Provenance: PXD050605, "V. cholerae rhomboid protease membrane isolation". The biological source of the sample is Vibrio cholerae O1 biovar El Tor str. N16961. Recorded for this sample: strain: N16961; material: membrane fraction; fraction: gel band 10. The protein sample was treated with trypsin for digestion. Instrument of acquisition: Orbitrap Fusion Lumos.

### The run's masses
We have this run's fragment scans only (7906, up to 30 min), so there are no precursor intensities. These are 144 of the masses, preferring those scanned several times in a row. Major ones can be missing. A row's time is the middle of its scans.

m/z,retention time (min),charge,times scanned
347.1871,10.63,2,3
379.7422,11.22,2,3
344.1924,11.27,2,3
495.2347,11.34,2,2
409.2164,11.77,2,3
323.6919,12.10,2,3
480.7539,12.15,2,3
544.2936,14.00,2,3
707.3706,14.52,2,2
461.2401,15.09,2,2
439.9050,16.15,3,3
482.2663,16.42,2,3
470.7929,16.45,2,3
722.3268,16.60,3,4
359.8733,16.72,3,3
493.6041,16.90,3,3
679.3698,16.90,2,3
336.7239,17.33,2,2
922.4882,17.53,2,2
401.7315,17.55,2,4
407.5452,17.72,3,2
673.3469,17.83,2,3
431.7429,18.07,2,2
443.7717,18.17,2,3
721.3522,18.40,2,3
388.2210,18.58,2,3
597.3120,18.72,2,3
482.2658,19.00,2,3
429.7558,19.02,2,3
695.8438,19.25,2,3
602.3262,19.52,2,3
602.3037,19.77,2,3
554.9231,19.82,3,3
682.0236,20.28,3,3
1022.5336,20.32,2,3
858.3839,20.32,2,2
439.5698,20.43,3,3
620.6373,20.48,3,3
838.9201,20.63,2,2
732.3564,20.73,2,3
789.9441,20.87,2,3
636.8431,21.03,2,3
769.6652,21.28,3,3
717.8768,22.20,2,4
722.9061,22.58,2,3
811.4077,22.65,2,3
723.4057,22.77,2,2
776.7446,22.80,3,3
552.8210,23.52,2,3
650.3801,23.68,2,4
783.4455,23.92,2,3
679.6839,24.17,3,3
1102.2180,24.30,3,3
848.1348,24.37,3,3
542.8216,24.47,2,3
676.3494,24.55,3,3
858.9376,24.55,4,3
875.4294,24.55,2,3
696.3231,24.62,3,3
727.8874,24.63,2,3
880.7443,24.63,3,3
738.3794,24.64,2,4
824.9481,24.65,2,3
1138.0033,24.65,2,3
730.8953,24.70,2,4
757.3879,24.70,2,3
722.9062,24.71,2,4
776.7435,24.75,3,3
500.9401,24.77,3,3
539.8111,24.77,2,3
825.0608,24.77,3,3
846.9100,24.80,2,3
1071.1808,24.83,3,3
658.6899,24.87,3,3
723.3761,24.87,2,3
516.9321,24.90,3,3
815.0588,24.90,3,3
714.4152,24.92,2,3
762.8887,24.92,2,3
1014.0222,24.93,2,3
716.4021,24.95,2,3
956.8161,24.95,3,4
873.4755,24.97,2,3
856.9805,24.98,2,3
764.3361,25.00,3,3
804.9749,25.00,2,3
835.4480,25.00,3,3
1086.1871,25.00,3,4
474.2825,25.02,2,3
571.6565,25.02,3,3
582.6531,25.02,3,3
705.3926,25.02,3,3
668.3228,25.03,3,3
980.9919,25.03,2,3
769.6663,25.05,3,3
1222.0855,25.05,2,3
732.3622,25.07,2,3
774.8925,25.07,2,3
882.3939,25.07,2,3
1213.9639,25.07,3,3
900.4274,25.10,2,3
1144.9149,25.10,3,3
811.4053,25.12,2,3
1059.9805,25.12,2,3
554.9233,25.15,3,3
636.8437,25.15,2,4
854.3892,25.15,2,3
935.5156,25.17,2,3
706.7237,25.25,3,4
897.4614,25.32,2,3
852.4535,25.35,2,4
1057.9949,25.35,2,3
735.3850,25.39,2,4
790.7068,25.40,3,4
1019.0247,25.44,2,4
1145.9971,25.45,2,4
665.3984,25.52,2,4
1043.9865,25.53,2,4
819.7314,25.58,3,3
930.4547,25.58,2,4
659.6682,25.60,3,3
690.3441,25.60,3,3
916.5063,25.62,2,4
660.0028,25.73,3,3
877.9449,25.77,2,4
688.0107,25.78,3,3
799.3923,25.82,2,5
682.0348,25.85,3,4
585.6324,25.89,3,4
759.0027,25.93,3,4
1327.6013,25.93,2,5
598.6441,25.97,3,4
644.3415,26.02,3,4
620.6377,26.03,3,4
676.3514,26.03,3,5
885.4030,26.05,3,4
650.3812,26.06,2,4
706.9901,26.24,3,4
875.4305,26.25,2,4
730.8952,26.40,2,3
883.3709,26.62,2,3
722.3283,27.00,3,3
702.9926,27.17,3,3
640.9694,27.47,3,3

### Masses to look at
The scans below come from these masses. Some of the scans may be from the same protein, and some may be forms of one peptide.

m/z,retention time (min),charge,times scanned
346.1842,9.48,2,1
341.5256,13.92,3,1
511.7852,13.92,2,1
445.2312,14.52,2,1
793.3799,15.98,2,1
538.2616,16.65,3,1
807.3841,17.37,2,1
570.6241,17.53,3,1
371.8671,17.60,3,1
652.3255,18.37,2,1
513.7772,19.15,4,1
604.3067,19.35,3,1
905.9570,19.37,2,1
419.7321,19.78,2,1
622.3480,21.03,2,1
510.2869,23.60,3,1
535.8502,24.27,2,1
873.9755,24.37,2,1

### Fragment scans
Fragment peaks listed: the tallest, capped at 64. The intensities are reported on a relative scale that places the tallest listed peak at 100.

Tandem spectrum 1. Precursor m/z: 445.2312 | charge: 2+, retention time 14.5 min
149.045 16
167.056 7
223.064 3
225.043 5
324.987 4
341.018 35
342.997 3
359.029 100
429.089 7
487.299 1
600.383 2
Peptide call: C(cam)ELAAVAR (90%)
Interpreted peaks:
- 487.299: y_5
- 600.383: y_6

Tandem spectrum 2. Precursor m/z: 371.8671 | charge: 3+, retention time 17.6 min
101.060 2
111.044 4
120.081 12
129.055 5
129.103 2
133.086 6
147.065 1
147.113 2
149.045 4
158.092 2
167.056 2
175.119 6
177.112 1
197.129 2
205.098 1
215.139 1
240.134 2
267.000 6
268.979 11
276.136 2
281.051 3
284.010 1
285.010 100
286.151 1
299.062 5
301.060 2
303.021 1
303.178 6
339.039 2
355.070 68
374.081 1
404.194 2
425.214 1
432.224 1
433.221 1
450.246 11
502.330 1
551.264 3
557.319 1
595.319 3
Peptide call: M(ox)KQFIFGAR (99%)
Interpreted peaks:
- 175.119: y_1
- 303.178: y_3
- 450.246: y_4
- 276.136: b_2
- 404.194: b_3
- 551.264: b_4
- 158.092: y_1-NH3
- 286.151: y_3-NH3
- 433.221: y_4-NH3
- 120.081: imm. F

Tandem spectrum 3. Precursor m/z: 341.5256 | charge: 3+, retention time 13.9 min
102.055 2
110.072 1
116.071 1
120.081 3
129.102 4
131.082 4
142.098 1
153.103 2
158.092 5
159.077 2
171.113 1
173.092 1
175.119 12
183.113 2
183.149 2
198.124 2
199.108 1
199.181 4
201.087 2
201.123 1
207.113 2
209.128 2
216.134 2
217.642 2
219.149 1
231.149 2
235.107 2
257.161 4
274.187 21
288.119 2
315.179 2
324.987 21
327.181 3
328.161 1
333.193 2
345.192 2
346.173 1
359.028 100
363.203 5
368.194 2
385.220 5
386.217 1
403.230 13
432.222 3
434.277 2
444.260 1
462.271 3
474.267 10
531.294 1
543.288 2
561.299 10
Peptide call: KSFVSAEVR (99%)
Interpreted peaks:
- 175.119: y_1
- 274.187: y_2
- 403.230: y_3
- 474.267: y_4
- 561.299: y_5
- 216.134: b_2
- 363.203: b_3
- 462.271: b_4
- 158.092: y_1-NH3
- 257.161: y_2-NH3
- 385.220: y_3-H2O
- 543.288: y_5-H2O
- 198.124: b_2-H2O
- 199.108: b_2-NH3
- 345.192: b_3-H2O
- 346.173: b_3-NH3
- 444.260: b_4-H2O
- 531.294: b_5-H2O
- 434.277: a_4
- 288.119: internal SAE
- 102.055: imm. E
- 120.081: imm. F

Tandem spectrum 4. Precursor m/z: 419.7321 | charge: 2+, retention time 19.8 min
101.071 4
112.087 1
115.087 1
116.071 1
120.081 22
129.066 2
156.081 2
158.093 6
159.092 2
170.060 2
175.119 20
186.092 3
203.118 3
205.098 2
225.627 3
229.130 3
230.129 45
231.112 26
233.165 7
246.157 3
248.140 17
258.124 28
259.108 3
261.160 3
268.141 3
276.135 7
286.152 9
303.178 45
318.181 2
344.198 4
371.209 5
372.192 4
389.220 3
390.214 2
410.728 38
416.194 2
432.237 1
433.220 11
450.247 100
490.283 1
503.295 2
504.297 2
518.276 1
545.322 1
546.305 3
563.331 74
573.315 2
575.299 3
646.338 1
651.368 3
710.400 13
Relative to scan 2, the neutral mass is about 275.13 Da lighter. Recurring here: that scan's y_1, y_3 and y_4. Shifted by that mass: that scan's b_4 to 276.135 (b_2 here).
Peptide call: QFIFGAR (99%)
Interpreted peaks:
- 175.119: y_1
- 246.157: y_2
- 303.178: y_3
- 450.247: y_4
- 225.627: y_4++
- 563.331: y_5
- 710.400: y_6
- 276.135: b_2
- 389.220: b_3
- 158.093: y_1-NH3
- 229.130: y_2-NH3
- 286.152: y_3-NH3
- 432.237: y_4-H2O
- 433.220: y_4-NH3
- 546.305: y_5-NH3
- 258.124: b_2-H2O
- 259.108: b_2-NH3
- 371.209: b_3-H2O
- 372.192: b_3-NH3
- 518.276: b_4-H2O
- 575.299: b_5-H2O
- 646.338: b_6-H2O
- 101.071: a_1
- 248.140: a_2
- 410.728: precursor-H2O++
- 129.066: internal GA
- 205.098: internal FG
- 233.165: internal FI-CO
- 261.160: internal FI
- 318.181: internal IFG
- 112.087: imm. R-NH3
- 120.081: imm. F

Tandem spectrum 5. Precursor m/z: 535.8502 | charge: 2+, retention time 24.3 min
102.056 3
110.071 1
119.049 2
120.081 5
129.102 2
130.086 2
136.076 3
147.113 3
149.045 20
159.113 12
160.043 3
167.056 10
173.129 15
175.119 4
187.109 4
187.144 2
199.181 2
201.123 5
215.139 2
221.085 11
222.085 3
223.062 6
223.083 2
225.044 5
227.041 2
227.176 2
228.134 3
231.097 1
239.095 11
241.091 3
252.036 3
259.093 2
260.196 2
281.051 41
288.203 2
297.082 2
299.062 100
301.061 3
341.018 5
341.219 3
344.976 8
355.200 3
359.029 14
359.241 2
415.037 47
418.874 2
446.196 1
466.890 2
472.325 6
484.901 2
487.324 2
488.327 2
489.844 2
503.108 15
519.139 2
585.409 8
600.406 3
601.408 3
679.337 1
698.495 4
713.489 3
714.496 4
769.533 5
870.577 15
Peptide call: SITALLLALR (90%)
Interpreted peaks:
- 175.119: y_1
- 288.203: y_2
- 359.241: y_3
- 472.325: y_4
- 585.409: y_5
- 698.495: y_6
- 769.533: y_7
- 870.577: y_8
- 201.123: b_2
- 355.200: b_4-H2O
- 173.129: a_2

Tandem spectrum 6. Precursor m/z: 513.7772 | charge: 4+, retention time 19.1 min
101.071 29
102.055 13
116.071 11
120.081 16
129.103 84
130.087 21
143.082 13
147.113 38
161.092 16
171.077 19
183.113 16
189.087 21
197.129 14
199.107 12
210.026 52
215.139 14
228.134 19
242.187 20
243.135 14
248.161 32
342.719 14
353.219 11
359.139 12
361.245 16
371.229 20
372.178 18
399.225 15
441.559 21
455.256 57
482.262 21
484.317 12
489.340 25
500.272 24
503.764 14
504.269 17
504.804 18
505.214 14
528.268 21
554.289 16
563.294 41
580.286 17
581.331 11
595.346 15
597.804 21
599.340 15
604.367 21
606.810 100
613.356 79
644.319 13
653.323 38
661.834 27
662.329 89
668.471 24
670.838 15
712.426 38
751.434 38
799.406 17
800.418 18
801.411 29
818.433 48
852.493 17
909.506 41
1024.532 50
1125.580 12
Peptide call: LKELEVQSTDGTFDKLTK (99%)
Interpreted peaks:
- 147.113: y_1
- 248.161: y_2
- 361.245: y_3
- 489.340: y_4
- 604.367: y_5
- 751.434: y_6
- 909.506: y_8
- 455.256: y_8++
- 1024.532: y_9
- 1125.580: y_10
- 563.294: y_10++
- 606.810: y_11++
- 670.838: y_12++
- 242.187: b_2
- 371.229: b_3
- 484.317: b_4
- 613.356: b_5
- 712.426: b_6
- 129.103: y_1-H2O
- 130.087: y_1-NH3
- 116.071: y_2-NH3++
- 503.764: y_9-H2O++
- 554.289: y_10-H2O++
- 597.804: y_11-H2O++
- 661.834: y_12-H2O++
- 662.329: y_12-NH3++
- 353.219: b_3-H2O
- 595.346: b_5-H2O
- 161.092: internal ST-CO
- 171.077: internal ST-H2O
- 189.087: internal ST
- 197.129: internal LT-H2O
- 215.139: internal LT
- 228.134: internal VQ
- 243.135: internal EL
- 372.178: internal ELE
- 500.272: internal KELE
- 101.071: imm. Q
- 102.055: imm. E
- 120.081: imm. F
- 504.269: y_9-H2O++ isotope

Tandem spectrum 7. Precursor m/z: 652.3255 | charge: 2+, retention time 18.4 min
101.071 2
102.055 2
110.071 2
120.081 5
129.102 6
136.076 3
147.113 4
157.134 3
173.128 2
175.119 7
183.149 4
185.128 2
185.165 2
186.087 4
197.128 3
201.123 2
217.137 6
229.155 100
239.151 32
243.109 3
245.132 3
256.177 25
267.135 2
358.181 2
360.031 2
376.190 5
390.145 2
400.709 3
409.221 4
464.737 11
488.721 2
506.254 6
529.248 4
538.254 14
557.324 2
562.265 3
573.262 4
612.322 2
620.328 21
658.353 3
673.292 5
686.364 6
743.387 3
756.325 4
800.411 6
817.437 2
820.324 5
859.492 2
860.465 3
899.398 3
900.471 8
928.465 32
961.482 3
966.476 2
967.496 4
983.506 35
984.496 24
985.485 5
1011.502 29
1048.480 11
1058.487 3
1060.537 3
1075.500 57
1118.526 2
Peptide call: VRPGFEGGQM(ox)PL (99%)
Interpreted peaks:
- 229.155: y_2
- 376.190: y_3
- 1048.480: y_10
- 256.177: b_2
- 557.324: b_5
- 686.364: b_6
- 743.387: b_7
- 800.411: b_8
- 400.709: b_8++
- 928.465: b_9
- 464.737: b_9++
- 1075.500: b_10
- 538.254: b_10++
- 358.181: y_3-H2O
- 239.151: b_2-NH3
- 1011.502: b_10-CH4SO
- 529.248: b_10-H2O++
- 900.471: a_9
- 620.328: precursor-CH4SO++
- 186.087: internal GQ
- 243.109: internal GGQ
- 390.145: internal GGQM(ox)
- 101.071: imm. Q
- 102.055: imm. E
- 120.081: imm. F

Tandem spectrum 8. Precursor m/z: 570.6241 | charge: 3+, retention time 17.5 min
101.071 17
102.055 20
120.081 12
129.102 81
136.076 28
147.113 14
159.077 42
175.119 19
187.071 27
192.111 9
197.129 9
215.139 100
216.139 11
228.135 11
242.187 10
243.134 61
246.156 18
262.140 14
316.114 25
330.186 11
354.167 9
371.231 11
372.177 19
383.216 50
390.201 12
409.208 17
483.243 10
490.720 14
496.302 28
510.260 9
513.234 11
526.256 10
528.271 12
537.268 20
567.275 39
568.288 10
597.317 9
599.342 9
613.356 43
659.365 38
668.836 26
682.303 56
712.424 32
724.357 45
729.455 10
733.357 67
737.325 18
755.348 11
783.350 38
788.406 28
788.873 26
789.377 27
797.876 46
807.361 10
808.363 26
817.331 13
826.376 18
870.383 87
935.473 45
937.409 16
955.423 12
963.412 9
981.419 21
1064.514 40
Against scan 6, this peptide measures about 342.23 Da lighter. Recurring here: that scan's b_2, b_3, b_5, b_6 and y_1. Shifted by that mass: that scan's y_5 to 262.140 (y_2 here), y_6 to 409.208 (y_3 here), y_8 to 567.275 (y_5 here), y_9 to 682.303 (y_6 here), y_10 to 783.350 (y_7 here).
Peptide call: LKELEVQSTDGTFDK (99%)
Interpreted peaks:
- 147.113: y_1
- 262.140: y_2
- 409.208: y_3
- 510.260: y_4
- 567.275: y_5
- 682.303: y_6
- 783.350: y_7
- 870.383: y_8
- 242.187: b_2
- 371.231: b_3
- 613.356: b_5
- 712.424: b_6
- 129.102: y_1-H2O
- 981.419: y_9-NH3
- 490.720: y_9-H2O++
- 101.071: imm. Q
- 102.055: imm. E
- 120.081: imm. F
Probable second peptide in the scan: LEEGSKEFEYLHAR/3 at m/z 569.95, with y_1 175.119, b_2 243.134, y_2 246.156, b_3 372.177, y_3 383.216, y_4 496.302, y_5 659.365, y_6 788.406, y_7 935.473, y_8 1064.514

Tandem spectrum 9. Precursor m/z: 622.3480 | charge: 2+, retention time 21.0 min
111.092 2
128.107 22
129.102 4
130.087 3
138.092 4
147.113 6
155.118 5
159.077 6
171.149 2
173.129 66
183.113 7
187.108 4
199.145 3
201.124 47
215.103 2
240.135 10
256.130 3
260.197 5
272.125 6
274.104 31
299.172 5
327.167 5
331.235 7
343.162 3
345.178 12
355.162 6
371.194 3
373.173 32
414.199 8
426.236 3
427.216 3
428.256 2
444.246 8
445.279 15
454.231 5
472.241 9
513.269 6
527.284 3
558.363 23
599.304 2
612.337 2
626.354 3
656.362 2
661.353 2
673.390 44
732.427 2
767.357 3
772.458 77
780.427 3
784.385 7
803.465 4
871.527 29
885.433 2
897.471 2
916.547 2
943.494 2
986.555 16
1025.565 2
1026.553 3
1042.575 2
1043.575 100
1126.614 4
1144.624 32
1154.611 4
Peptide call: VTGDVVDLNALK (99%)
Interpreted peaks:
- 147.113: y_1
- 260.197: y_2
- 331.235: y_3
- 445.279: y_4
- 558.363: y_5
- 673.390: y_6
- 772.458: y_7
- 871.527: y_8
- 986.555: y_9
- 1043.575: y_10
- 1144.624: y_11
- 201.124: b_2
- 373.173: b_4
- 472.241: b_5
- 129.102: y_1-H2O
- 130.087: y_1-NH3
- 428.256: y_4-NH3
- 656.362: y_6-NH3
- 1025.565: y_10-H2O
- 1026.553: y_10-NH3
- 1126.614: y_11-H2O
- 183.113: b_2-H2O
- 240.135: b_3-H2O
- 355.162: b_4-H2O
- 454.231: b_5-H2O
- 173.129: a_2
- 345.178: a_4
- 444.246: a_5
- 159.077: internal TG
- 171.149: internal VV-CO
- 187.108: internal DV-CO
- 199.145: internal VV
- 215.103: internal DV
- 272.125: internal GDV
- 274.104: internal TGD
- 299.172: internal LNA
- 343.162: internal DLN
- 371.194: internal GDVV
- 414.199: internal DLNA

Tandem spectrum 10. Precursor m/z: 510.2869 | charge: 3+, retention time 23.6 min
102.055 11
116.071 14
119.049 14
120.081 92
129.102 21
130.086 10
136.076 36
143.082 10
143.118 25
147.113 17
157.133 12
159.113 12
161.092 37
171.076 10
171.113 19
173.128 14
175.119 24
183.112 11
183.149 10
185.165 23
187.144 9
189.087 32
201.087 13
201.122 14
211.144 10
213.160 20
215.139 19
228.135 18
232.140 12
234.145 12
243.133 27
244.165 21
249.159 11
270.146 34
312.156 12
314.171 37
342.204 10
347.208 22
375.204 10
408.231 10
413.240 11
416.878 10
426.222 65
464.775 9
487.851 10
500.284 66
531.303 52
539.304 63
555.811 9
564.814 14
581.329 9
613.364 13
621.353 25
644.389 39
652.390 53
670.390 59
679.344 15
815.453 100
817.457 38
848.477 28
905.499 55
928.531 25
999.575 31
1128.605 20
Peptide call: TSVLEAIYLLGHGR (99%)
Interpreted peaks:
- 175.119: y_1
- 232.140: y_2
- 426.222: y_4
- 539.304: y_5
- 652.390: y_6
- 815.453: y_7
- 408.231: y_7++
- 928.531: y_8
- 464.775: y_8++
- 999.575: y_9
- 500.284: y_9++
- 1128.605: y_10
- 564.814: y_10++
- 621.353: y_11++
- 189.087: b_2
- 555.811: y_10-H2O++
- 171.076: b_2-H2O
- 270.146: b_3-H2O
- 161.092: a_2
- 143.118: internal LG-CO
- 171.113: internal LG
- 185.165: internal VL-CO
- 201.087: internal EA
- 213.160: internal VL
- 215.139: internal LE-CO
- 243.133: internal LE
- 314.171: internal LEA
- 342.204: internal VLE
- 413.240: internal VLEA
- 102.055: imm. E
- 136.076: imm. Y

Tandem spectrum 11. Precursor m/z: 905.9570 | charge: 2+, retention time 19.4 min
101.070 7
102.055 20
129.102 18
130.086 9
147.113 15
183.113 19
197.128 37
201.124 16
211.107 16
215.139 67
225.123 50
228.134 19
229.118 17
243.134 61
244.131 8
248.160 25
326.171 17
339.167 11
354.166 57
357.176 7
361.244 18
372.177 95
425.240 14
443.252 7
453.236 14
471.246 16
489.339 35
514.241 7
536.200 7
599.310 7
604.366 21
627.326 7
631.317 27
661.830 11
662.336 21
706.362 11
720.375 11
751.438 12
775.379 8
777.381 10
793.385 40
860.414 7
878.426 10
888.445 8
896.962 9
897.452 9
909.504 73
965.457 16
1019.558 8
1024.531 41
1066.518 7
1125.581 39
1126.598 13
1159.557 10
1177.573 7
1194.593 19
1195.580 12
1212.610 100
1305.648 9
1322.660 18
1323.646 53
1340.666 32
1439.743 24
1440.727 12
Relative to scan 6, this peptide measures about 241.18 Da lighter. Recurring here: scan 6's y_2, y_3, y_4, y_5, y_6, y_8, y_9 and y_10. Moved by the same mass: scan 6's b_4 to 243.134 (b_2 here), b_5 to 372.177 (b_3 here), b_6 to 471.246 (b_4 here).
Peptide call: ELEVQSTDGTFDKLTK (99%)
Interpreted peaks:
- 147.113: y_1
- 248.160: y_2
- 361.244: y_3
- 489.339: y_4
- 604.366: y_5
- 751.438: y_6
- 909.504: y_8
- 1024.531: y_9
- 1125.581: y_10
- 1212.610: y_11
- 1340.666: y_12
- 1439.743: y_13
- 720.375: y_13++
- 243.134: b_2
- 372.177: b_3
- 471.246: b_4
- 599.310: b_5
- 129.102: y_1-H2O
- 130.086: y_1-NH3
- 1194.593: y_11-H2O
- 1195.580: y_11-NH3
- 1322.660: y_12-H2O
- 1323.646: y_12-NH3
- 661.830: y_12-H2O++
- 225.123: b_2-H2O
- 354.166: b_3-H2O
- 453.236: b_4-H2O
- 102.055: a_1
- 215.139: a_2
- 443.252: a_4
- 897.452: precursor-NH3++
- 201.124: internal EV-CO
- 211.107: internal EV-H2O
- 228.134: internal VQ
- 229.118: internal EV
- 244.131: internal DK
- 339.167: internal EVQ-H2O
- 357.176: internal EVQ
- 101.070: imm. Q

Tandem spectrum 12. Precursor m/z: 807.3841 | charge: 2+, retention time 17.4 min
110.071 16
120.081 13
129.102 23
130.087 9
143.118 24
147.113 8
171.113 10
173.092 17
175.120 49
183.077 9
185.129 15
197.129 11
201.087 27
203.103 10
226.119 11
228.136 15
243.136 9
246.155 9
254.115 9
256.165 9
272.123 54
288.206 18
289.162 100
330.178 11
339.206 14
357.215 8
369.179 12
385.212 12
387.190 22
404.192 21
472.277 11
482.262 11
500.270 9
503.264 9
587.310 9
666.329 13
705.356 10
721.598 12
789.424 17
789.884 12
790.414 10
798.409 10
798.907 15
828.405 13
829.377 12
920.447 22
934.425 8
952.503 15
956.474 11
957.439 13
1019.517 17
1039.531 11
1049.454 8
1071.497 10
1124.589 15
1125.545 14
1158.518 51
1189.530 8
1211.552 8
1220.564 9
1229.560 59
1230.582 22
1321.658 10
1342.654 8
Peptide call: EAALASNQYYVN(deam)NR (90%) / EAALASNQYYVNN(deam)R (10%)
Interpreted peaks (best match):
- 175.120: y_1
- 289.162: y_2
- 404.192: y_3
- 503.264: y_4
- 666.329: y_5
- 829.377: y_6
- 957.439: y_7
- 1071.497: y_8
- 1158.518: y_9
- 1229.560: y_10
- 1342.654: y_11
- 201.087: b_2
- 272.123: b_3
- 385.212: b_4
- 1211.552: y_10-H2O
- 183.077: b_2-H2O
- 254.115: b_3-H2O
- 173.092: a_2
- 357.215: a_4
- 185.129: internal AL
- 256.165: internal AAL

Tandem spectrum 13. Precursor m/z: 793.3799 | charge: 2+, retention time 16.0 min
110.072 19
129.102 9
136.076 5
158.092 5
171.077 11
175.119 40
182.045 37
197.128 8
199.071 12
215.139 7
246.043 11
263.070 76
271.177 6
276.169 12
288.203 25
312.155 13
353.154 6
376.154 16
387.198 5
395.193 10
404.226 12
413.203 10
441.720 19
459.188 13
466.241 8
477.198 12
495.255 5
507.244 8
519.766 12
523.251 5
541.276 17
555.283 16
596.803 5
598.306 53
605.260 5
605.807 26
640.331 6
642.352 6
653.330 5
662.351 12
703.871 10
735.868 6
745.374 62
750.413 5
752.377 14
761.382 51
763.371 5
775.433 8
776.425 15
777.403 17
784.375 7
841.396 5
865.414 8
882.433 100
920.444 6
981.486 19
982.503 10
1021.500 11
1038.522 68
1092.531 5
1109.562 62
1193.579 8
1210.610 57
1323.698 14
Peptide call: DM(ox)LTAGVHFGHQTR (99%)
Interpreted peaks:
- 175.119: y_1
- 276.169: y_2
- 404.226: y_3
- 598.306: y_5
- 745.374: y_6
- 882.433: y_7
- 441.720: y_7++
- 1038.522: y_9
- 519.766: y_9++
- 1109.562: y_10
- 555.283: y_10++
- 1210.610: y_11
- 605.807: y_11++
- 1323.698: y_12
- 662.351: y_12++
- 735.868: y_13++
- 263.070: b_2
- 376.154: b_3
- 477.198: b_4
- 605.260: b_6
- 841.396: b_8
- 158.092: y_1-NH3
- 387.198: y_3-NH3
- 865.414: y_7-NH3
- 1021.500: y_9-NH3
- 1092.531: y_10-NH3
- 1193.579: y_11-NH3
- 596.803: y_11-H2O++
- 703.871: y_13-CH4SO++
- 199.071: b_2-CH4SO
- 312.155: b_3-CH4SO
- 413.203: b_4-CH4SO
- 459.188: b_4-H2O
- 640.331: b_7-CH4SO
- 981.486: b_10-CH4SO
- 761.382: precursor-CH4SO++
- 784.375: precursor-H2O++
- 197.128: internal LT-H2O
- 215.139: internal LT
- 110.072: imm. H

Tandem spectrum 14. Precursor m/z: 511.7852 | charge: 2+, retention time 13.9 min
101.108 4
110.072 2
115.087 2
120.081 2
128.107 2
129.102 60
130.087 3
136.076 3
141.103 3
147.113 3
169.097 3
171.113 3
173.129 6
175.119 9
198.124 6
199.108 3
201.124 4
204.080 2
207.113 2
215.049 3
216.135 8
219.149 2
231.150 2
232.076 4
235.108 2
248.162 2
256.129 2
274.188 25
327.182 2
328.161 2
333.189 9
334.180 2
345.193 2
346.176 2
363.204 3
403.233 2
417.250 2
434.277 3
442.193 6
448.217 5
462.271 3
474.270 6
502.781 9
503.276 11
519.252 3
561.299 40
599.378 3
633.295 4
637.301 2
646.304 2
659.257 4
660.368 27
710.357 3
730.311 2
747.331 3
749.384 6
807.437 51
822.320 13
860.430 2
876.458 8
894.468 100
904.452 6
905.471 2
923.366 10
Same neutral mass as scan 3, at another charge and at about the same time. The peaks in common include scan 3's b_2, b_3, b_4, y_1, y_2, y_3, y_4 and y_5.
Peptide call: KSFVSAEVR (99%)
Interpreted peaks:
- 175.119: y_1
- 274.188: y_2
- 403.233: y_3
- 474.270: y_4
- 561.299: y_5
- 660.368: y_6
- 807.437: y_7
- 894.468: y_8
- 216.135: b_2
- 363.204: b_3
- 462.271: b_4
- 749.384: b_7
- 876.458: y_8-H2O
- 198.124: b_2-H2O
- 199.108: b_2-NH3
- 345.193: b_3-H2O
- 346.176: b_3-NH3
- 101.108: a_1
- 434.277: a_4
- 502.781: precursor-H2O++
- 503.276: precursor-NH3++
- 207.113: internal SF-CO
- 235.108: internal SF
- 120.081: imm. F

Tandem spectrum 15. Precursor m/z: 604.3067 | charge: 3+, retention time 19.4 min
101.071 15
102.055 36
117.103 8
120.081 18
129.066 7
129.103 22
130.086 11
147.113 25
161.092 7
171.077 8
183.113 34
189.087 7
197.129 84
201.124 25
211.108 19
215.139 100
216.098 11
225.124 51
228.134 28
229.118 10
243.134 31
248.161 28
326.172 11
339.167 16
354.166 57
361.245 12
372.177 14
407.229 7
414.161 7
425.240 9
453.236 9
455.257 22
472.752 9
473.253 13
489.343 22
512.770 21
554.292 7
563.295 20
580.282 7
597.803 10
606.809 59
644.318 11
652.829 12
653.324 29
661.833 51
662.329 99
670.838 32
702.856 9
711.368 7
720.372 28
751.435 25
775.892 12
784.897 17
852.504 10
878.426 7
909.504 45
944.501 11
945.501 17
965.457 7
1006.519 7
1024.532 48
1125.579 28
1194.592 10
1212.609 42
Same neutral mass as scan 11, at another charge and at about the same time. Shared peaks include that scan's y_3, y_4, y_6, y_8, y_9, y_10, y_11 and y_13++.
Peptide call: ELEVQSTDGTFDKLTK (99%)
Interpreted peaks:
- 147.113: y_1
- 248.161: y_2
- 361.245: y_3
- 489.343: y_4
- 751.435: y_6
- 909.504: y_8
- 455.257: y_8++
- 1024.532: y_9
- 512.770: y_9++
- 1125.579: y_10
- 563.295: y_10++
- 1212.609: y_11
- 606.809: y_11++
- 670.838: y_12++
- 720.372: y_13++
- 784.897: y_14++
- 243.134: b_2
- 372.177: b_3
- 129.103: y_1-H2O
- 130.086: y_1-NH3
- 1006.519: y_9-H2O
- 554.292: y_10-H2O++
- 1194.592: y_11-H2O
- 597.803: y_11-H2O++
- 661.833: y_12-H2O++
- 662.329: y_12-NH3++
- 711.368: y_13-H2O++
- 775.892: y_14-H2O++
- 225.124: b_2-H2O
- 354.166: b_3-H2O
- 453.236: b_4-H2O
- 102.055: a_1
- 215.139: a_2
- 161.092: internal ST-CO
- 171.077: internal ST-H2O
- 189.087: internal ST
- 201.124: internal EV-CO
- 211.108: internal EV-H2O
- 216.098: internal QS
- 228.134: internal VQ
- 229.118: internal EV
- 101.071: imm. Q
- 120.081: imm. F

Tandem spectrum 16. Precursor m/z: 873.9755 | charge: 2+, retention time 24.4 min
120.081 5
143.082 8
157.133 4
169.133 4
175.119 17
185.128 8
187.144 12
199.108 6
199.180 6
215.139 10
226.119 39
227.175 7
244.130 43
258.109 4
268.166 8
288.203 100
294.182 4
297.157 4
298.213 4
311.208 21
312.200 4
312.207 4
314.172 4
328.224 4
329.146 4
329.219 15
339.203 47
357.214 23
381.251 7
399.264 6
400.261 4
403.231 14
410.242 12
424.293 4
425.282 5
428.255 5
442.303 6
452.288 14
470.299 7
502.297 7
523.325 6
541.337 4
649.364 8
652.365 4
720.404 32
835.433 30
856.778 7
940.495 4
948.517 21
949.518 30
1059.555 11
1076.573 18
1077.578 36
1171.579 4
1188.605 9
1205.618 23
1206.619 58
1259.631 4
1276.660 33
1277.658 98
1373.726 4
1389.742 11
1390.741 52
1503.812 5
Peptide call: AATILAEQLDAFVDLR selected as M+1 (90%)
Interpreted peaks:
- 175.119: y_1
- 288.203: y_2
- 403.231: y_3
- 502.297: y_4
- 649.364: y_5
- 720.404: y_6
- 835.433: y_7
- 948.517: y_8
- 1076.573: y_9
- 1205.618: y_10
- 1276.660: y_11
- 1389.742: y_12
- 143.082: b_2
- 244.130: b_3
- 357.214: b_4
- 470.299: b_5
- 541.337: b_6
- 1059.555: y_9-NH3
- 1259.631: y_11-NH3
- 226.119: b_3-H2O
- 339.203: b_4-H2O
- 452.288: b_5-H2O
- 523.325: b_6-H2O
- 652.365: b_7-H2O
- 329.219: a_4
- 442.303: a_5
- 157.133: internal LA-CO
- 185.128: internal LA
- 187.144: internal TI-CO
- 199.180: internal IL-CO
- 215.139: internal TI
- 227.175: internal IL
- 258.109: internal EQ
- 298.213: internal ILA
- 314.172: internal LAE
- 328.224: internal TIL
- 329.146: internal AEQ
- 399.264: internal ATIL
- 120.081: imm. F
- 949.518: y_8 isotope
- 1077.578: y_9 isotope
- 1206.619: y_10 isotope
- 1277.658: y_11 isotope
- 1390.741: y_12 isotope

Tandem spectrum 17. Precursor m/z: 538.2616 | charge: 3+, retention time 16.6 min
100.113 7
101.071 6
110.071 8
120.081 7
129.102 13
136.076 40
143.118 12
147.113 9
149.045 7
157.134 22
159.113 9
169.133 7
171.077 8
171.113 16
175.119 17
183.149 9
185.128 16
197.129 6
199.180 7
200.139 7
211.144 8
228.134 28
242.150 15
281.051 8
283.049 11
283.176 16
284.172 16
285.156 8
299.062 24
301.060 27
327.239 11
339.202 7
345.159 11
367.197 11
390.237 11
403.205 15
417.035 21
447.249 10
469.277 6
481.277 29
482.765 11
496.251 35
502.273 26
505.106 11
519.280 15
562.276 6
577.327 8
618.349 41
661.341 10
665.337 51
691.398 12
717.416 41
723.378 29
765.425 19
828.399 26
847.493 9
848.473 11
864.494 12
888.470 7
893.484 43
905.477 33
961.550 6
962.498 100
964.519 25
Relative to scan 12, this peptide measures about 0.99 Da lighter. Shared peaks include that scan's y_1. Shifted by that mass: that scan's y_3 to 403.205, y_4 to 502.273, y_5 to 665.337, y_6 to 828.399.
Peptide call: EAALASNQYYVNNR (90%)
Interpreted peaks:
- 175.119: y_1
- 403.205: y_3
- 502.273: y_4
- 665.337: y_5
- 828.399: y_6
- 367.197: b_4-H2O
- 101.071: imm. Q
- 136.076: imm. Y
Probable second peptide in the scan: IGGMVVEGSVK/2 at m/z 538.29, with y_1 147.113, b_2 171.113, b_3 228.134, y_4 390.237, y_5 519.280, y_6 618.349, y_7 717.416, y_9 905.477, y_10 962.498

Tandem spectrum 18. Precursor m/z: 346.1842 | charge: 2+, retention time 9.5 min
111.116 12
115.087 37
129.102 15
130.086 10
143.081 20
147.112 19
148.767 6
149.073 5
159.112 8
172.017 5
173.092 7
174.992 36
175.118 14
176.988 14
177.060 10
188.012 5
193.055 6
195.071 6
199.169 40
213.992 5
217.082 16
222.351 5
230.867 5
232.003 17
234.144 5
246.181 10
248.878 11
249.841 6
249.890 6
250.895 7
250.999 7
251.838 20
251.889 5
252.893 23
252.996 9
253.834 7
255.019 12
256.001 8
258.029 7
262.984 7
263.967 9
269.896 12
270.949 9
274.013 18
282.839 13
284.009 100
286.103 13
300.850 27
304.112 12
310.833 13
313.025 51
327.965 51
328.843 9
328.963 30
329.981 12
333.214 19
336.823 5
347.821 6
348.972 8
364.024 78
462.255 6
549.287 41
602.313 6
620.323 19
Peptide call: AASESVK (99%)
Interpreted peaks:
- 147.112: y_1
- 246.181: y_2
- 333.214: y_3
- 462.255: y_4
- 549.287: y_5
- 620.323: y_6
- 143.081: b_2
- 129.102: y_1-H2O
- 130.086: y_1-NH3
- 602.313: y_6-H2O
- 115.087: a_2

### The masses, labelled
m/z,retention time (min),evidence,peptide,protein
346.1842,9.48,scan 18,AASESVK,rpsB
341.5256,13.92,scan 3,KSFVSAEVR,rplO
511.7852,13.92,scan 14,KSFVSAEVR,rplO
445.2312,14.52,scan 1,C(cam)ELAAVAR,rpmI
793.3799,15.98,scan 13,DM(ox)LTAGVHFGHQTR,rpsB
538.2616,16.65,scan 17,EAALASNQYYVNNR,rpsB
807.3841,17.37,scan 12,EAALASNQYYVN(deam)NR (site uncertain),rpsB
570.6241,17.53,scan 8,LKELEVQSTDGTFDK,rpsB
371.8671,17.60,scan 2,M(ox)KQFIFGAR,rpsB
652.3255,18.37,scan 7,VRPGFEGGQM(ox)PL,rplO
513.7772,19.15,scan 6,LKELEVQSTDGTFDKLTK,rpsB
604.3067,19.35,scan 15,ELEVQSTDGTFDKLTK,rpsB
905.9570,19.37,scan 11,ELEVQSTDGTFDKLTK,rpsB
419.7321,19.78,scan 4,QFIFGAR,rpsB
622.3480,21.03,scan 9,VTGDVVDLNALK,rplO
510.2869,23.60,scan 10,TSVLEAIYLLGHGR,recF
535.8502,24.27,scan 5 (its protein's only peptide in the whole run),SITALLLALR,MutT/nudix family protein (Q9KNL1) (rests on one peptide)
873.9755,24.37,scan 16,AATILAEQLDAFVDLR selected as M+1,rpoA

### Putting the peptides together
- Scans 2, 4, 6, 8, 11, 12, 13, 15, 17 and 18: 8 peptides of Small ribosomal subunit protein uS2 (rpsB, Q9KPV2). These scans cover residues 8-21, 27-35, 75-95 and 114-131 of its 242 residues.
- Scans 3, 7, 9 and 14: 3 peptides of Large ribosomal subunit protein uL15 (rplO, Q9KP03). These scans cover residues 46-57, 70-78 and 85-96 of its 144 residues.